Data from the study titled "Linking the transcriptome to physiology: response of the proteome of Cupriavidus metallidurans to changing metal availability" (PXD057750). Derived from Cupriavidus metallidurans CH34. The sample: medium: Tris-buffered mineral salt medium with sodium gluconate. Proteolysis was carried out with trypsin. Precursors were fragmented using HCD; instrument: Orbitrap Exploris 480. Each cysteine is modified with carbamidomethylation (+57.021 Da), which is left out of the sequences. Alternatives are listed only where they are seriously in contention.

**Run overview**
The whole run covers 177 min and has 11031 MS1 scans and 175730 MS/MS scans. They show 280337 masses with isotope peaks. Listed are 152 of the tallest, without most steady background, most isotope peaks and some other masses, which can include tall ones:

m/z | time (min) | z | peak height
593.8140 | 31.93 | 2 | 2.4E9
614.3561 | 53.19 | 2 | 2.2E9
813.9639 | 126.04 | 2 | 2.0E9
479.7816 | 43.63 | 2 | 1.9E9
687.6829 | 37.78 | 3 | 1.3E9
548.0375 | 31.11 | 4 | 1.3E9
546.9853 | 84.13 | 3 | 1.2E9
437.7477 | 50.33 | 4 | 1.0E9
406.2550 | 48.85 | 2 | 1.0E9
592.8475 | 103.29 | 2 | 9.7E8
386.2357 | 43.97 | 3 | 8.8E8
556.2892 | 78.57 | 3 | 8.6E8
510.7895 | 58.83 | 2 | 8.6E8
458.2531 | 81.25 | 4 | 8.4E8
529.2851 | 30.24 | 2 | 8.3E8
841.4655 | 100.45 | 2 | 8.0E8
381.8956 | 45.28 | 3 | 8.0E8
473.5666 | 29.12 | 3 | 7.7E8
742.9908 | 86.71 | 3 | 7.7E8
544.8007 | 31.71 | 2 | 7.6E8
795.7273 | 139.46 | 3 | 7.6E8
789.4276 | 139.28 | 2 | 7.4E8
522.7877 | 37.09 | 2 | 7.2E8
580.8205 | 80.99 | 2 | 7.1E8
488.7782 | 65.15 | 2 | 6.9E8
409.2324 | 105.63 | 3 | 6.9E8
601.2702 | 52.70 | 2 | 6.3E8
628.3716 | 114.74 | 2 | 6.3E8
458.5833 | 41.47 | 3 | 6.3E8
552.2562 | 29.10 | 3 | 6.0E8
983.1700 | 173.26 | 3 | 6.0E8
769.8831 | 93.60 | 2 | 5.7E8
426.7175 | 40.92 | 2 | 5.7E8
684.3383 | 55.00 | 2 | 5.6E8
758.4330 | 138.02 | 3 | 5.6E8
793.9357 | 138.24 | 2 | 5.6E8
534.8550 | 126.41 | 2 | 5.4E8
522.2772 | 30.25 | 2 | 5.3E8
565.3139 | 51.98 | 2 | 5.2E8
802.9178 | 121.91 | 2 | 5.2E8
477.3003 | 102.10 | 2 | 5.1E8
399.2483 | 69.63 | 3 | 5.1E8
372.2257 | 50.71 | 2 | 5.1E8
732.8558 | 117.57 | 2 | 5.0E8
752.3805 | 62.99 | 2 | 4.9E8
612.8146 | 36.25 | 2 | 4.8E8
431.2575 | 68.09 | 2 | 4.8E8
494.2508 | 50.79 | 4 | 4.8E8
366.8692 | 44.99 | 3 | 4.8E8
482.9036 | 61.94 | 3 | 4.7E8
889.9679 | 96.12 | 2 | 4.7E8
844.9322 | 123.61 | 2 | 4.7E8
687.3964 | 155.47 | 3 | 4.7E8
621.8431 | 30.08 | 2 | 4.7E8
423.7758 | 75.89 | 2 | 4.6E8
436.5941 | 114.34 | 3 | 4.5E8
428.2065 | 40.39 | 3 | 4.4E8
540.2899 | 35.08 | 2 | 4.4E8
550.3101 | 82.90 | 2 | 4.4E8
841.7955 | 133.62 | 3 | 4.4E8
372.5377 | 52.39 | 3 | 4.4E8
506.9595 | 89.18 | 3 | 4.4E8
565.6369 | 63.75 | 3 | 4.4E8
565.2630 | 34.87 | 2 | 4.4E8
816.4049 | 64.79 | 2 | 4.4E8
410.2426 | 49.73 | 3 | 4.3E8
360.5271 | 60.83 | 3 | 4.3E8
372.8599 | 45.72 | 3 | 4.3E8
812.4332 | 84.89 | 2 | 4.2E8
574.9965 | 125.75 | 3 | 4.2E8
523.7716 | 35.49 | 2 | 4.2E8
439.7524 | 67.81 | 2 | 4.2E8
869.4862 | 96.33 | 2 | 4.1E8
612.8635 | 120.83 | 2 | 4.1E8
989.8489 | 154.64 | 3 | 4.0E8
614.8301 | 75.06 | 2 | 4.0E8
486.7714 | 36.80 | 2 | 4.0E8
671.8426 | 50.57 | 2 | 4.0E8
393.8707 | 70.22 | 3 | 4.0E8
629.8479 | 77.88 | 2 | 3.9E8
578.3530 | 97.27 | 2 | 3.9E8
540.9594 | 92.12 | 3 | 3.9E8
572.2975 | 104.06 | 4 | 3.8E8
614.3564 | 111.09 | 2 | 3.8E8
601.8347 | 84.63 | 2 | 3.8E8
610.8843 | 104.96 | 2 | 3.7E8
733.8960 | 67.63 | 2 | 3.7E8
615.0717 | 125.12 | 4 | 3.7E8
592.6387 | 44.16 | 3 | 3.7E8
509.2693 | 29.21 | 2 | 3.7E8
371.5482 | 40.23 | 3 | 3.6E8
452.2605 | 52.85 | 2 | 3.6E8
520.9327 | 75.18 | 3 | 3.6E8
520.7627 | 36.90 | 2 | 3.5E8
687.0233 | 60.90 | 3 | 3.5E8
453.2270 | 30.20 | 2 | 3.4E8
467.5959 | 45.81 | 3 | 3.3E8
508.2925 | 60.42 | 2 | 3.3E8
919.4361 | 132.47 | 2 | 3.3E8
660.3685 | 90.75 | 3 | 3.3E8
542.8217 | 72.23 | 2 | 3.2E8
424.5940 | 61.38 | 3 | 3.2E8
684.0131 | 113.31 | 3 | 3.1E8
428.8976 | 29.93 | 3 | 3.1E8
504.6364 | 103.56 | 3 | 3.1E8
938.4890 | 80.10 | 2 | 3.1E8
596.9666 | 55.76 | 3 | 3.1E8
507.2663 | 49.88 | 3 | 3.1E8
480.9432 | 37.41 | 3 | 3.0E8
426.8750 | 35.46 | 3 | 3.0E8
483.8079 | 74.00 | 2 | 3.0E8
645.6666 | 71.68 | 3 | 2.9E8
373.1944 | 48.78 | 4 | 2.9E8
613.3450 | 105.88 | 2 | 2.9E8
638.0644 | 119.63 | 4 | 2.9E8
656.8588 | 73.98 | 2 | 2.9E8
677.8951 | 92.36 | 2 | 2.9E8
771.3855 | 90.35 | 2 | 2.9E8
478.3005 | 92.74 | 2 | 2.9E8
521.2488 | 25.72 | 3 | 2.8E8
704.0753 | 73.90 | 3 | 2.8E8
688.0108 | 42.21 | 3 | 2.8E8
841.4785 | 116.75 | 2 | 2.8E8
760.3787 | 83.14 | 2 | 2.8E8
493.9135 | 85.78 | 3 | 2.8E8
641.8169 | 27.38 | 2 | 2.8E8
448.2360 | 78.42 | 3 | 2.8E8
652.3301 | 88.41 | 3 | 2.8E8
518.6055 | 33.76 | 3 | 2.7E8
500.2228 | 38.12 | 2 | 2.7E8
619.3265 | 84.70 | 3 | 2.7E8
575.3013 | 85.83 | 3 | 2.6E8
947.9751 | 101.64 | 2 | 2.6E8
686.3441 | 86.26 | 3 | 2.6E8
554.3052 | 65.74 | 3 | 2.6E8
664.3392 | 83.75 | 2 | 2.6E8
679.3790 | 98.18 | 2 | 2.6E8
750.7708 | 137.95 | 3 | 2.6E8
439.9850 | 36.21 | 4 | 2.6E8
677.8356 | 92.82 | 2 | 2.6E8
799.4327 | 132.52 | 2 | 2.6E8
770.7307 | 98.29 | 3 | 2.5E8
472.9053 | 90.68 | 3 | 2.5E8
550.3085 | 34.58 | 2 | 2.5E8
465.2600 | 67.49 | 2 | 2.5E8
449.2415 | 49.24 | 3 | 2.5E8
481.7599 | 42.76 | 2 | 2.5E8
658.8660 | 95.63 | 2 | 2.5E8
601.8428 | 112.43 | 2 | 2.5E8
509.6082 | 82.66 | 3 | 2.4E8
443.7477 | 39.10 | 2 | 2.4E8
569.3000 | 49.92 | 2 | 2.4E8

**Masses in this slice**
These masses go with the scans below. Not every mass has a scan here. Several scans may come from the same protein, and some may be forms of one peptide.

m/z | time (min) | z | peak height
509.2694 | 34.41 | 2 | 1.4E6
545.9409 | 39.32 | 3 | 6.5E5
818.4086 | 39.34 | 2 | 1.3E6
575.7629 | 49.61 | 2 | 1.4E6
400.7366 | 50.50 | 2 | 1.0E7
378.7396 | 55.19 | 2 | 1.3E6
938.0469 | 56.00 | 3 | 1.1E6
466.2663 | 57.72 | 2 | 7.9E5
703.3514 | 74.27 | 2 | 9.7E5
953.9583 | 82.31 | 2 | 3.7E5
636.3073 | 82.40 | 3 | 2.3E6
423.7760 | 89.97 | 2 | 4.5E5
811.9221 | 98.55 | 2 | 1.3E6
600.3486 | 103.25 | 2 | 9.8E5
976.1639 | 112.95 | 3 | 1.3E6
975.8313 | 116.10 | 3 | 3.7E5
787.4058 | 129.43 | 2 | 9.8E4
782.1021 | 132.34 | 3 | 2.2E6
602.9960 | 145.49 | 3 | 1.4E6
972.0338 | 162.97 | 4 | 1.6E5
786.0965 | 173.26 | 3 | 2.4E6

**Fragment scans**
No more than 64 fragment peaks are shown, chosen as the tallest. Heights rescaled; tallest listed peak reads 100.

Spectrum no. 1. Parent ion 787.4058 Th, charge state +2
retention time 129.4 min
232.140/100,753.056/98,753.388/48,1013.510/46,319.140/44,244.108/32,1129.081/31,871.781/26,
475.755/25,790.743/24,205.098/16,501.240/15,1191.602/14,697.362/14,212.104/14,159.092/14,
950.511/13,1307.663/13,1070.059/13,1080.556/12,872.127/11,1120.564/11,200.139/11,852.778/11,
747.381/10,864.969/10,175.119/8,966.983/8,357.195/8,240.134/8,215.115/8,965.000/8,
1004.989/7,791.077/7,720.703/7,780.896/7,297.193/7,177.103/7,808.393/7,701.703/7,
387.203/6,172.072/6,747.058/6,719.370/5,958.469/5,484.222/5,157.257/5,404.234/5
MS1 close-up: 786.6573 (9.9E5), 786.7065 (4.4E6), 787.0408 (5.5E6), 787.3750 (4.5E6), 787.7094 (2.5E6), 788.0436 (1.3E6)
Call: no confident match

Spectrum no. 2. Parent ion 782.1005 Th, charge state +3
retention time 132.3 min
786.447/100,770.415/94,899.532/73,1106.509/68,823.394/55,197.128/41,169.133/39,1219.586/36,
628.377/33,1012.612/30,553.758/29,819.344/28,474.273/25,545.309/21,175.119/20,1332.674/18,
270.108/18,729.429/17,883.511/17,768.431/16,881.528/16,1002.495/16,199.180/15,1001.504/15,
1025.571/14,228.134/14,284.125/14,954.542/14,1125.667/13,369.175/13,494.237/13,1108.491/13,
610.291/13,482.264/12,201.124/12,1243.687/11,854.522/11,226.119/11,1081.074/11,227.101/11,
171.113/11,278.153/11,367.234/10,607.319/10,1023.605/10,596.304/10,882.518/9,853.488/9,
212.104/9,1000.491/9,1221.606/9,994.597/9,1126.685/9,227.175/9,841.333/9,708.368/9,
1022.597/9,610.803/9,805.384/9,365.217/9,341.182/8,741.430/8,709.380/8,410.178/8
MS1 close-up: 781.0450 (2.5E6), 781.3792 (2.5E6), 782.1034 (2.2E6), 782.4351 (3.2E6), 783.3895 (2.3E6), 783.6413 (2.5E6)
Call: AVDHALTDPEGLLIIGTPVSGLR
Estimated probability: 0.99
Source protein: Glycerol-3-phosphate dehydrogenase [NAD(P)+] (gpsA, Q1LRT5)
What each peak is:
y8: 786.447
y9: 899.532
b11: 1106.509
b8: 823.394
int PV: 197.128
int PV-CO: 169.133
b12: 1219.586
y6: 628.377
y10: 1012.612
b11²⁺: 553.758
y1: 175.119
b13: 1332.674
y7: 729.429
y8-H2O: 768.431
y9-H2O: 881.528
int LL-CO: 199.180
int PEG: 284.125
b5: 494.237
int PE: 227.101
b2: 171.113
b6: 607.319
y9-NH3: 882.518
b4²⁺: 212.104
y10-H2O: 994.597
int LL: 227.175
b7: 708.368
b8-H2O: 805.384
y7²⁺: 365.217
int PVSG: 341.182
Likely interfering peptide: LSKPMALLPAPVVAALPQPVSSR (3+, m/z 781.46): b2 201.124, b7 741.430, y7 770.415, b8 854.522, y9 954.542, y10 1025.571

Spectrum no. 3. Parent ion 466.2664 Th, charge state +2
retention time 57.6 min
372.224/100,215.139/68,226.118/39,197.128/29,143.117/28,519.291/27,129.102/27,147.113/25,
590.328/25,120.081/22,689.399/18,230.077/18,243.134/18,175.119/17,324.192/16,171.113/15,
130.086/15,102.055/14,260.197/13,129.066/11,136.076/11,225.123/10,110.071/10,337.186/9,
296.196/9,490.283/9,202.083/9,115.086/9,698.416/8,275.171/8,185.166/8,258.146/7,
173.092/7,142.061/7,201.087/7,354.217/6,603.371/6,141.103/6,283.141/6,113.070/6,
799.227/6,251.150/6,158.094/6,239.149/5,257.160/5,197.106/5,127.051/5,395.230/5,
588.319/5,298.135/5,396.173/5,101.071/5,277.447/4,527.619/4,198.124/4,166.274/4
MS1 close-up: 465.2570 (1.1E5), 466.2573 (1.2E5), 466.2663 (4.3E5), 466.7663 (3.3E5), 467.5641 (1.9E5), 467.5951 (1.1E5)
Call: ELVAFPQK
Estimated probability: 0.99
Source protein: Sulfite:cytochrome c oxidoreductase subunit A (sorA, Q1LDM3)
What each peak is:
y3: 372.224
a2: 215.139
int PQ: 226.118
int VA-CO: 143.117
y4: 519.291
y1-H2O: 129.102
y1: 147.113
y5: 590.328
imm. F: 120.081
y6: 689.399
b2: 243.134
b3-H2O: 324.192
int VA: 171.113
y1-NH3: 130.086
a1: 102.055
b2-H2O: 225.123
y2: 275.171
y2-NH3: 258.146
y2-H2O: 257.160
b4-H2O: 395.230
imm. Q: 101.071
int PQ-CO: 198.124

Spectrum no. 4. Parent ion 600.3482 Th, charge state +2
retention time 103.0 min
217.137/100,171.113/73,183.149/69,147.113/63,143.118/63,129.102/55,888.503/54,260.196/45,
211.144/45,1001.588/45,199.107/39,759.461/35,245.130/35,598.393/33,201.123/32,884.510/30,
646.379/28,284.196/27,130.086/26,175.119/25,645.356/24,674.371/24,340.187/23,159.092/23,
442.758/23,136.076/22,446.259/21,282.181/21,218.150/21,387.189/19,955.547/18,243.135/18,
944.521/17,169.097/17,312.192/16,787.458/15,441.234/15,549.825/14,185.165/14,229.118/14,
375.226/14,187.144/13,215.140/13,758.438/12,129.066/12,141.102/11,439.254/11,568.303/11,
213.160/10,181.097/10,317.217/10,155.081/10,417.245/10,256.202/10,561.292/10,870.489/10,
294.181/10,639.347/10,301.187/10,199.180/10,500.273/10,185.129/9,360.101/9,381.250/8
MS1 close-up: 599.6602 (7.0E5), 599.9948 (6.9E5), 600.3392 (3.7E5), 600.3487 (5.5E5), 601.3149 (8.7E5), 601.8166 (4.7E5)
Call: TPLELSLADIK
Estimated probability: 0.99
Source protein: Sulfite:cytochrome c oxidoreductase subunit A (sorA, Q1LDM3)
What each peak is:
a2: 171.113
y1: 147.113
y1-H2O: 129.102
y8: 888.503
y2: 260.196
y9: 1001.588
b2: 199.107
y7: 759.461
y6: 646.379
a3: 284.196
y1-NH3: 130.086
int PLE: 340.187
y4: 446.259
int SLAD: 387.189
b3: 312.192
b4: 441.234
y10²⁺: 549.825
y3: 375.226
b2-H2O: 181.097
y8-H2O: 870.489
b3-H2O: 294.181

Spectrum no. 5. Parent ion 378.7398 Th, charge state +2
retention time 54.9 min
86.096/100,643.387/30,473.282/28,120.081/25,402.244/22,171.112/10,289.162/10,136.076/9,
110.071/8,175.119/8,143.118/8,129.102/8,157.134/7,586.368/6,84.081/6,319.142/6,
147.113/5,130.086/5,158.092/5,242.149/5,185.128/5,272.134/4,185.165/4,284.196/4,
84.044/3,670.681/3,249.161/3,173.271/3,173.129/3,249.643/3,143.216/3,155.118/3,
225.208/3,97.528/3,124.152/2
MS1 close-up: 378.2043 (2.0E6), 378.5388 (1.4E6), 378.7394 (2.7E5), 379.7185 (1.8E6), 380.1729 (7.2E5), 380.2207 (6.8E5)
Call: LGLALGGR
Estimated probability: 0.99
Source protein: Glycerol-3-phosphate dehydrogenase [NAD(P)+] (gpsA, Q1LRT5)
What each peak is:
imm. L/I: 86.096
y7: 643.387
y5: 473.282
y4: 402.244
b2: 171.112
y3: 289.162
y1: 175.119
a2: 143.118
int LA-CO: 157.134
y6: 586.368
y1-NH3: 158.092
int GLA: 242.149
int LA: 185.128
y3-NH3: 272.134
b3: 284.196

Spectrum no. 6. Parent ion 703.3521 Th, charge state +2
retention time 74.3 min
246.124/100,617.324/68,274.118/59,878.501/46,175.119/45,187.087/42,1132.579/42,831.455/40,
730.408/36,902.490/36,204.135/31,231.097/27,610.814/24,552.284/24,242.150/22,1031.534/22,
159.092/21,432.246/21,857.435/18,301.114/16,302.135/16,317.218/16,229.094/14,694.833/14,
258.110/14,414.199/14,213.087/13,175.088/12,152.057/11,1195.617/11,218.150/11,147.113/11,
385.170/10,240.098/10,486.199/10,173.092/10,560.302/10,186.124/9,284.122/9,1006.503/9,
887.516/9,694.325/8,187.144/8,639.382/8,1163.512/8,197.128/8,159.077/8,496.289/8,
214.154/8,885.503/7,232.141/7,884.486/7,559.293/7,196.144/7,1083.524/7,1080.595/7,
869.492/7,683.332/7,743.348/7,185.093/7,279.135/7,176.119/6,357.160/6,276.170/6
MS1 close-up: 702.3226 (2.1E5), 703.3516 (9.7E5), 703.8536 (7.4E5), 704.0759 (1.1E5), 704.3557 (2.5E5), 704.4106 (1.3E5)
Call: SWTEATLGQDLGK
Estimated probability: 0.99
Source protein: Sulfite:cytochrome c oxidoreductase subunit A (sorA, Q1LDM3)
What each peak is:
a2: 246.124
y6: 617.324
b2: 274.118
y11: 1132.579
y8: 831.455
y7: 730.408
y9: 902.490
y2: 204.135
int TE: 231.097
y10: 1031.534
imm. W: 159.092
y4: 432.246
int GQD: 301.114
int TEA: 302.135
y3: 317.218
p-NH3²⁺: 694.833
int LGQD: 414.199
int TE-H2O: 213.087
y1: 147.113
b4-H2O: 486.199
int AT: 173.092
y5: 560.302
y2-H2O: 186.124
int TEA-H2O: 284.122
y9-H2O: 884.486

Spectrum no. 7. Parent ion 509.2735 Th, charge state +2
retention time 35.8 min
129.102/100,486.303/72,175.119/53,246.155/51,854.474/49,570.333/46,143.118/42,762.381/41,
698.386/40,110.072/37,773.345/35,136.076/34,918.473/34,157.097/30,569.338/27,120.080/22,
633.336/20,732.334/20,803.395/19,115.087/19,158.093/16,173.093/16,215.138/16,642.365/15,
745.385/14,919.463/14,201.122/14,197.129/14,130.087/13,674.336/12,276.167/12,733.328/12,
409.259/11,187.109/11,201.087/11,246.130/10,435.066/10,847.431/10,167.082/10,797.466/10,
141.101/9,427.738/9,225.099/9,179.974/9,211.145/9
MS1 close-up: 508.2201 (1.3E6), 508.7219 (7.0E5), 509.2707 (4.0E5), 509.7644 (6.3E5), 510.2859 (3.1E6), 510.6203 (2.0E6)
Call: VGVEM[+15.9949]PITR
Estimated probability: 0.99
Source protein: Glycerol-3-phosphate dehydrogenase [NAD(P)+] (gpsA, Q1LRT5)
What each peak is:
a2: 129.102
y4: 486.303
y1: 175.119
y8-CH4SO: 854.474
y6: 762.381
y6-CH4SO: 698.386
y8: 918.473
b2: 157.097
y5-CH4SO: 569.338
y5: 633.336
y1-NH3: 158.093
y2: 276.167

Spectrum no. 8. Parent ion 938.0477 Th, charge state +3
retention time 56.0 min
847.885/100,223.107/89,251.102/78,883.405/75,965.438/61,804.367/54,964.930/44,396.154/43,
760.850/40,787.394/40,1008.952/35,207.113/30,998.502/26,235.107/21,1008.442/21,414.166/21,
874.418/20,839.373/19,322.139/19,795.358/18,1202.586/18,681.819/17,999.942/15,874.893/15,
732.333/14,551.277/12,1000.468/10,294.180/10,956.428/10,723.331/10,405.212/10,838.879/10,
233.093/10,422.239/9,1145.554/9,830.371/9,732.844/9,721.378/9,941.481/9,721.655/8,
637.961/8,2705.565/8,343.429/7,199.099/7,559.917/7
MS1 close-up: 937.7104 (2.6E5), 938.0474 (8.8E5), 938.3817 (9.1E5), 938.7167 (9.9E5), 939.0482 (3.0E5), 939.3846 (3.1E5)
Call: no confident match

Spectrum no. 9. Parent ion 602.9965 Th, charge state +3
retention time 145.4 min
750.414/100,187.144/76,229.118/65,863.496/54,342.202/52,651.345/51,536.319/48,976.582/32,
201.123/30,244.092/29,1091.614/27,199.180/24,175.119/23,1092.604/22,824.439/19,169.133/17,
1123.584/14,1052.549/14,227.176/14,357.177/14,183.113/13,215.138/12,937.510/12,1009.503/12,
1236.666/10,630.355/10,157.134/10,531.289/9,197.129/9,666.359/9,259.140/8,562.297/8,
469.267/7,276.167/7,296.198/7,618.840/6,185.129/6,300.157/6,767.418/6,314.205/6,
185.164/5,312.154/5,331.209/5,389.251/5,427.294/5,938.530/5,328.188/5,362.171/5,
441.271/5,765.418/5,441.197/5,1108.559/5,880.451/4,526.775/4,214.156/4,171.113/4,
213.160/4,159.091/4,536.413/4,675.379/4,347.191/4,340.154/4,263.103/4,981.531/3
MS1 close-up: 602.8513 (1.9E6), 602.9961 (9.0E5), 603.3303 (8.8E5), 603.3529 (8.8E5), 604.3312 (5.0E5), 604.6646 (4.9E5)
Call: TLDQILADLGHVAEGVR
Estimated probability: 0.99
Source protein: Glycerol-3-phosphate dehydrogenase [NAD(P)+] (gpsA, Q1LRT5)
What each peak is:
a2: 187.144
y1: 175.119
y8: 824.439
y11: 1123.584
y10: 1052.549
int LDQ: 357.177
b2: 215.138
y9: 937.510
y12: 1236.666
y6: 630.355
y5: 531.289
b2-H2O: 197.129
y11²⁺: 562.297
y9²⁺: 469.267
y12²⁺: 618.840
int LAD: 300.157
y7: 767.418
b3-H2O: 312.154
y3: 331.209
b4-NH3: 441.197
y10²⁺: 526.775
y13²⁺: 675.379
Likely interfering peptide: IDLLVDFLTR (2+, m/z 602.85): b2 229.118, y2 276.167, b3 342.202, y3 389.251, y4 536.319, y5 651.345, y6 750.414, y7 863.496, y8 976.582, y9 1091.614

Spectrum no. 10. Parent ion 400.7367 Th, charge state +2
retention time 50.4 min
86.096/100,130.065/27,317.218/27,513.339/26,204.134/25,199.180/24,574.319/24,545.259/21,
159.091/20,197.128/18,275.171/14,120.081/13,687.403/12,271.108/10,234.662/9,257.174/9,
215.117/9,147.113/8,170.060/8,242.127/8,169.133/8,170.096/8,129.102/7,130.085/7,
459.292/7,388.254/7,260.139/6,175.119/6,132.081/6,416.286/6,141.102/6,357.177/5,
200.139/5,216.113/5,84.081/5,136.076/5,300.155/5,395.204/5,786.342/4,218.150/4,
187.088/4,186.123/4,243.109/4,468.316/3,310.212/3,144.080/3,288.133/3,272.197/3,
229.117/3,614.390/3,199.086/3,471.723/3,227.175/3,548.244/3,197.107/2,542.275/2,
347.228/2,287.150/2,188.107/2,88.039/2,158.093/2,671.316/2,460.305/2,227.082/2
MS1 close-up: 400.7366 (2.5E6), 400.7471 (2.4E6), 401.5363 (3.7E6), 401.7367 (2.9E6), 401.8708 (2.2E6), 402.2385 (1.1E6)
Call: unidentified
A peptide near this m/z would explain some peaks: LLDALGAK (2+, m/z 400.75): y1 147.113, y2 218.150, b2 227.175, y3 275.171, y4 388.254, y5 459.292, y6 574.319, y7 687.403

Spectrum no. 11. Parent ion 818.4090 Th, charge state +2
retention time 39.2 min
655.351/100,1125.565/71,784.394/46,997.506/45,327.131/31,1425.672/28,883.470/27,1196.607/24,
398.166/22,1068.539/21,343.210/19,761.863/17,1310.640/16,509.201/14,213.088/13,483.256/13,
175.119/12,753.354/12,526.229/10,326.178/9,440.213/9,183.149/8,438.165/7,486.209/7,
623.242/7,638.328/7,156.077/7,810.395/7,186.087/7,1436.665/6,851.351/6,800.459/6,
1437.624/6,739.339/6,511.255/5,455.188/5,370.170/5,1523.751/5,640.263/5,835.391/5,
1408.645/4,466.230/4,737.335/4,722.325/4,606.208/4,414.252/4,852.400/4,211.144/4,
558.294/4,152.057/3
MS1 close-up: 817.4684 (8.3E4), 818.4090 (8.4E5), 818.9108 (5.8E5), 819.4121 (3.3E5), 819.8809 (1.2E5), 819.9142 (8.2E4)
Call: IPDNAGANVEPGSAPAR
Estimated probability: 0.99
Source protein: Sulfite:cytochrome c oxidoreductase subunit A (sorA, Q1LDM3)
What each peak is:
y7: 655.351
y12: 1125.565
y8: 784.394
y10: 997.506
int PDN: 327.131
y15: 1425.672
y9: 883.470
y13: 1196.607
int PDNA: 398.166
y11: 1068.539
y3: 343.210
y16²⁺: 761.863
y14: 1310.640
int PD: 213.088
a5: 483.256
y1: 175.119
b8: 753.354
int PDNAGA: 526.229
y3-NH3: 326.178
b4: 440.213
a2: 183.149
y7-NH3: 638.328
int NA: 186.087
b5: 511.255
int PDNAG: 455.188
b9-NH3: 835.391
y15-NH3: 1408.645
y4: 414.252
b2: 211.144
y6: 558.294

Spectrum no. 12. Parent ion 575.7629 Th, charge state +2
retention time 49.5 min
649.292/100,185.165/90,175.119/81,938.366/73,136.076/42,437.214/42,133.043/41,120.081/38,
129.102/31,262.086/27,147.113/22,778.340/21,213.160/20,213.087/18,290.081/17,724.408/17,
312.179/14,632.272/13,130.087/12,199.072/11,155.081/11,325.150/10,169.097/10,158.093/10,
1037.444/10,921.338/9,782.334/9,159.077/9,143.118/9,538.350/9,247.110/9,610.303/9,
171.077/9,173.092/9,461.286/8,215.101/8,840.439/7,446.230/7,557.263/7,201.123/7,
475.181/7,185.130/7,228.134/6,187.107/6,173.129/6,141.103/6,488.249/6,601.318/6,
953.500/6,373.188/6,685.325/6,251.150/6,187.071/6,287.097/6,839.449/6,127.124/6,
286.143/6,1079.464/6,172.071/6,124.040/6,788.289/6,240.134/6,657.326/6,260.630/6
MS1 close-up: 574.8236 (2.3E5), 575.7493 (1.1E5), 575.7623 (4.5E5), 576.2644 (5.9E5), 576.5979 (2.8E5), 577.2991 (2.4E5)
Call: LVCEPDFDR
Estimated probability: 0.99
Source protein: Glycerol-3-phosphate dehydrogenase [NAD(P)+] (gpsA, Q1LRT5)
What each peak is:
y5: 649.292
a2: 185.165
y1: 175.119
y7: 938.366
y3: 437.214
imm. C(cam): 133.043
imm. F: 120.081
int CE-CO: 262.086
y6: 778.340
b2: 213.160
int PD: 213.087
int CE: 290.081
y5-NH3: 632.272
y5²⁺: 325.150
y1-NH3: 158.093
y8: 1037.444
y7-NH3: 921.338
int PDFD: 475.181
b3: 373.188

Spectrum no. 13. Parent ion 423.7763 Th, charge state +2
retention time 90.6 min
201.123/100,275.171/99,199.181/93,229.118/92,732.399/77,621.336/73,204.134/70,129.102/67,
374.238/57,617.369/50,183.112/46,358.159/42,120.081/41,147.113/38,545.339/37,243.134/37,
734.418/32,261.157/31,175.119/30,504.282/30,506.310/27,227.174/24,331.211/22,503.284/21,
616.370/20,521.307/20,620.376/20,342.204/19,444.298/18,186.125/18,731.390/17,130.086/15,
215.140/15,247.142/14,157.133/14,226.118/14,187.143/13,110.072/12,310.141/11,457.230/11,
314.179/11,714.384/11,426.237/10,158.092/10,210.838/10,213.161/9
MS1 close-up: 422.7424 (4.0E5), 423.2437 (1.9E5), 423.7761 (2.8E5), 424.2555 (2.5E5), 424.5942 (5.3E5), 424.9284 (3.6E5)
Call: unidentified
A peptide near this m/z would explain some peaks: IDIEVQK (2+, m/z 422.74): y1 147.113, b2 229.118, y2 275.171, b3 342.204, y3 374.238, y4 503.284, y5 616.370, y6 731.390

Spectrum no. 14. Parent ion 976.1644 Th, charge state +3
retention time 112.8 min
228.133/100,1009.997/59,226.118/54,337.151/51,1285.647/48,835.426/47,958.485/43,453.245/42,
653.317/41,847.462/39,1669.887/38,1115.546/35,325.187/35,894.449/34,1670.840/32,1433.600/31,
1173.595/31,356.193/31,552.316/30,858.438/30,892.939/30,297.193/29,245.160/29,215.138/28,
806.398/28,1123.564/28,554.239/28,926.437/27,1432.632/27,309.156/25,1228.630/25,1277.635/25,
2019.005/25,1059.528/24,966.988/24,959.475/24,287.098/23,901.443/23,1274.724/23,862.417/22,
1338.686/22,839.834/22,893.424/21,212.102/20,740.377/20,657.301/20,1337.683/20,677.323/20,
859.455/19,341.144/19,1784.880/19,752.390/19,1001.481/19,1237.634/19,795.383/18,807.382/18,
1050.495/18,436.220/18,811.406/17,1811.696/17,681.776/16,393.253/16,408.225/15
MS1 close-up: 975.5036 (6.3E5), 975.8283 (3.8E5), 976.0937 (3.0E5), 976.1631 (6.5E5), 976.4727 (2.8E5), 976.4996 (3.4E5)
Call: AGVQPGAVQVSFN[+0.9840]GLDRPPLDNSPDFVK isolated at M+1
Estimated probability: 0.65
Runners-up: something unlisted (0.35)
Source protein: Sulfite:cytochrome c oxidoreductase subunit A (sorA, Q1LDM3), if the peptide is right
What each peak is:
b3: 228.133
y18²⁺: 1009.997
int PGA: 226.118
y24²⁺: 1285.647
y15²⁺: 835.426
b5: 453.245
y15: 1669.887
int VQP: 325.187
b4: 356.193
int PGAVQV: 552.316
y16²⁺: 892.939
y7: 806.398
y20²⁺: 1123.564
y11: 1228.630
y18: 2019.005
y19²⁺: 1059.528
y16: 1784.880
y18-NH3²⁺: 1001.481
b5-NH3: 436.220
y3: 393.253

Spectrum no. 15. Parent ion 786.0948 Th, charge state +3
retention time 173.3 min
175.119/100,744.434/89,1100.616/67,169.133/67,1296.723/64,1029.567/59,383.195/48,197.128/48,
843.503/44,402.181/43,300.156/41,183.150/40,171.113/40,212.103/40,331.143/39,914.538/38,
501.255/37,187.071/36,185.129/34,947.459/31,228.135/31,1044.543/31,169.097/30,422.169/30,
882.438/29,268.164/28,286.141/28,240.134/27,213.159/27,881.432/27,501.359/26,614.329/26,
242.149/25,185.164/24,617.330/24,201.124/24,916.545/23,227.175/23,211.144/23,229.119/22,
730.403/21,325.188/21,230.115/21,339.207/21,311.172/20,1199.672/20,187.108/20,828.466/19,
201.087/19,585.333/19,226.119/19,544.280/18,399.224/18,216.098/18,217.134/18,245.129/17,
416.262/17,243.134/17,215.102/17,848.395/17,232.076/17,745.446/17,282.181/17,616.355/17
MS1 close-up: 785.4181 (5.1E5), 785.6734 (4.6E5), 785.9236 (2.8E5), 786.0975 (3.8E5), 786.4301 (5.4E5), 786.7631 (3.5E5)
Call: AVCAVLFEGLPVADAVSQLLQR
Estimated probability: 0.99
Source protein: Glycerol-3-phosphate dehydrogenase [NAD(P)+] (gpsA, Q1LRT5)
What each peak is:
y1: 175.119
y6: 744.434
y10: 1100.616
y12: 1296.723
y9: 1029.567
int PVAD: 383.195
y7: 843.503
b4: 402.181
int EGL: 300.156
b2: 171.113
b3: 331.143
y8: 914.538
b5: 501.255
b9: 947.459
int GLP: 268.164
int VAD: 286.141
b6: 614.329
y11: 1199.672
y3: 416.262

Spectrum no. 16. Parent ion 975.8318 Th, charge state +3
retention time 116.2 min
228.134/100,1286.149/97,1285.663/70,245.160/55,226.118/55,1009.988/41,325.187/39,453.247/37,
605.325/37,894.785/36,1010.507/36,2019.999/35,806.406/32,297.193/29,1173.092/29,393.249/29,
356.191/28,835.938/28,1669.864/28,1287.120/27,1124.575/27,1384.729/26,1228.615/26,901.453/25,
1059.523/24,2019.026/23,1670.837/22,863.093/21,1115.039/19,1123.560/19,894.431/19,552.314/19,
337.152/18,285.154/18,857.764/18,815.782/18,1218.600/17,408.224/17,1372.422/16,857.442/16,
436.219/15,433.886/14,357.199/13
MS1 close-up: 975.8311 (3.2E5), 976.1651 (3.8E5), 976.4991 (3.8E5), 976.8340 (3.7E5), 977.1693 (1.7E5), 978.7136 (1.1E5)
Call: AGVQPGAVQVSFN[+0.9840]GLDRPPLDNSPDFVK
Estimated probability: 0.70
Runners-up: something unlisted (0.30)
Source protein: Sulfite:cytochrome c oxidoreductase subunit A (sorA, Q1LDM3), if the peptide is right
What each peak is:
b3: 228.134
y24²⁺: 1285.663
int QP: 226.118
y18²⁺: 1009.988
int VQP: 325.187
b5: 453.247
y5: 605.325
y7: 806.406
y21²⁺: 1173.092
y3: 393.249
b4: 356.191
y15: 1669.864
b12-NH3: 1124.575
y12: 1384.729
y11: 1228.615
y19²⁺: 1059.523
y20-NH3²⁺: 1115.039
y20²⁺: 1123.560
int PGAVQV: 552.314
int GVQ: 285.154
b5-NH3: 436.219

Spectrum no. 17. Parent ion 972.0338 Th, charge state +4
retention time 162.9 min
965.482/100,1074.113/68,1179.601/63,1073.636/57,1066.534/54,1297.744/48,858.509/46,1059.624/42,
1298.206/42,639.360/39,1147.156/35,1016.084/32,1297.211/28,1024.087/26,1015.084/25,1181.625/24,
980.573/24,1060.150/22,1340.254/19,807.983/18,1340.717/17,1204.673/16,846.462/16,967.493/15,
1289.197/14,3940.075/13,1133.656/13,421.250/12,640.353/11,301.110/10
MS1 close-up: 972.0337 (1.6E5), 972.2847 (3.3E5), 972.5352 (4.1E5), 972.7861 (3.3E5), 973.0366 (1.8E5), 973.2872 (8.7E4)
Call: RPLILLTSRPPQLETPFSVFNEGILTPNDAFFVR
Estimated probability: 0.90
Source protein: Sulfite:cytochrome c oxidoreductase subunit A (sorA, Q1LDM3)
What each peak is:
y8: 965.482
y10: 1179.601
y9: 1066.534
b15²⁺: 858.509
y5: 639.360
b20²⁺: 1147.156
b23²⁺: 1297.211
b18²⁺: 1024.087
b18-H2O²⁺: 1015.084
b17²⁺: 980.573
b14²⁺: 807.983
y3: 421.250

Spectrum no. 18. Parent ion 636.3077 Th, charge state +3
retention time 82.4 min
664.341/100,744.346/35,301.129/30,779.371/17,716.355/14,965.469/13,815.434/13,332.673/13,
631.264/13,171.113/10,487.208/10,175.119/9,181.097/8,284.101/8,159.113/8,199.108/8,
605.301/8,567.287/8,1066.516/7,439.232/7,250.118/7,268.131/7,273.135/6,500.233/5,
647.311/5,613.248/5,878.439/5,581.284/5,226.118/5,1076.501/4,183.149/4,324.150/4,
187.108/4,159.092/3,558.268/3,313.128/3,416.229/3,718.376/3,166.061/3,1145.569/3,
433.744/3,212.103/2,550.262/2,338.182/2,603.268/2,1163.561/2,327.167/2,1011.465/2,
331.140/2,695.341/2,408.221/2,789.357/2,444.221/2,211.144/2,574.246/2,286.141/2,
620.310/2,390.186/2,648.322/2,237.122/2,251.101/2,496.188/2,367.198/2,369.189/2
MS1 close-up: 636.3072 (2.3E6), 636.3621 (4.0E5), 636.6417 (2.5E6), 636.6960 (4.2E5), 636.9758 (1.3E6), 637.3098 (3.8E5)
Call: YHWSGIPTSVDPQTYR
Estimated probability: 0.99
Source protein: Sulfite:cytochrome c oxidoreductase subunit A (sorA, Q1LDM3)
What each peak is:
y5: 664.341
b6: 744.346
b2: 301.129
y6: 779.371
a6: 716.355
y8: 965.469
y5²⁺: 332.673
b5: 631.264
int GI: 171.113
b3: 487.208
y1: 175.119
int PT-H2O: 181.097
int SV-CO: 159.113
int PT: 199.108
y4: 567.287
y9: 1066.516
y3: 439.232
int PTS-H2O: 268.131
a2: 273.135
int PTSVD: 500.233
y5-NH3: 647.311
b5-H2O: 613.248
y7: 878.439
int PQ: 226.118
int IP-CO: 183.149
int SV: 187.108
imm. W: 159.092
int WSG-H2O: 313.128
y4-NH3: 550.262
y2: 338.182
a5: 603.268
y10: 1163.561
int PQT: 327.167
b9-H2O: 1011.465
int WSG: 331.140
int WSGI: 444.221
int IP: 211.144
b4: 574.246
int PTS: 286.141
y6²⁺: 390.186

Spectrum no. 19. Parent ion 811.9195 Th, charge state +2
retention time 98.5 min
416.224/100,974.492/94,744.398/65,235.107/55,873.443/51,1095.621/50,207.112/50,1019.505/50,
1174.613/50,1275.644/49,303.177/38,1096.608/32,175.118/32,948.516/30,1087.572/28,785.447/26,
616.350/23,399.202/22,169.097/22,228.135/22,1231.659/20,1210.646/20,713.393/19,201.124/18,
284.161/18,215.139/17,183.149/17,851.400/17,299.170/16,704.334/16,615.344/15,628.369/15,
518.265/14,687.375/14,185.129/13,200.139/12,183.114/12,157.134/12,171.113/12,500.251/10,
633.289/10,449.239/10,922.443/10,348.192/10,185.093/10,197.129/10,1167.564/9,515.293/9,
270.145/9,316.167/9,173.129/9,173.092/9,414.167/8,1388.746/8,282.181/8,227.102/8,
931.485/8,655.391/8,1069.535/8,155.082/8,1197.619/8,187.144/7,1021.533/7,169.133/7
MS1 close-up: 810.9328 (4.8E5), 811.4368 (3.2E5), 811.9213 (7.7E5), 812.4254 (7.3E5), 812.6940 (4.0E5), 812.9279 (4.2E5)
Call: SFITSLTEGATVPSGR
Estimated probability: 0.99
Source protein: Sulfite:cytochrome c oxidoreductase subunit A (sorA, Q1LDM3)
What each peak is:
y4: 416.224
y10: 974.492
y8: 744.398
b2: 235.107
y9: 873.443
a2: 207.112
y12: 1174.613
y13: 1275.644
y1: 175.118
y11: 1087.572
y4-NH3: 399.202
int SL: 201.124
int VPS: 284.161
int IT: 215.139
b5-H2O: 518.265
y7: 687.375
int SL-H2O: 183.114
b4: 449.239
b3: 348.192
int PS: 185.093
int VP: 197.129
y5: 515.293
int SL-CO: 173.129
int AT: 173.092
y14: 1388.746
int AT-H2O: 155.082
int IT-CO: 187.144
int VP-CO: 169.133

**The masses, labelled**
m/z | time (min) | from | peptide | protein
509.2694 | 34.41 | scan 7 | VGVEM[+15.9949]PITR | gpsA
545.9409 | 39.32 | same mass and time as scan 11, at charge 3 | IPDNAGANVEPGSAPAR | sorA
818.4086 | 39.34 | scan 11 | IPDNAGANVEPGSAPAR | sorA
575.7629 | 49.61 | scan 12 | LVCEPDFDR | gpsA
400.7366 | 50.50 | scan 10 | no label | -
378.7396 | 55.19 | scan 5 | LGLALGGR | gpsA
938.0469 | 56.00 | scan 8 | no label | -
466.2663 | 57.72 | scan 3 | ELVAFPQK | sorA
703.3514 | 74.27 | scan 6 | SWTEATLGQDLGK | sorA
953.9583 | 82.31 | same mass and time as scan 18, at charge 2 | YHWSGIPTSVDPQTYR | sorA
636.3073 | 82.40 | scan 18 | YHWSGIPTSVDPQTYR | sorA
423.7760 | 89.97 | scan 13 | no label | -
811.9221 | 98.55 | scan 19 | SFITSLTEGATVPSGR | sorA
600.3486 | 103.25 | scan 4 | TPLELSLADIK | sorA
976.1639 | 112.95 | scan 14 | AGVQPGAVQVSFN[+0.9840]GLDRPPLDNSPDFVK isolated at M+1 (uncertain) | sorA, if the peptide is right
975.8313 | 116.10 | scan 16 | AGVQPGAVQVSFN[+0.9840]GLDRPPLDNSPDFVK (uncertain) | sorA, if the peptide is right
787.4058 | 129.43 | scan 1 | no label | -
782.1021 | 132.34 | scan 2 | AVDHALTDPEGLLIIGTPVSGLR | gpsA
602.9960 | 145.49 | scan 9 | TLDQILADLGHVAEGVR | gpsA
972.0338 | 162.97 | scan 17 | RPLILLTSRPPQLETPFSVFNEGILTPNDAFFVR | sorA
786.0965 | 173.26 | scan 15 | AVCAVLFEGLPVADAVSQLLQR | gpsA

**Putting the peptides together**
- Scans 2, 5, 7, 9, 12 and 15: 6 peptides of Glycerol-3-phosphate dehydrogenase [NAD(P)+] (gpsA, Q1LRT5). These scans cover residues 60-91, 236-243, 279-295 and 307-337 of its 342 residues.
- Scans 3, 4, 6, 11, 17, 18 and 19: 7 peptides of Sulfite:cytochrome c oxidoreductase subunit A (sorA, Q1LDM3). These scans cover residues 49-106, 115-125, 273-289, 300-315 and 342-354 of its 410 residues. Scans 14 and 16 may belong here too.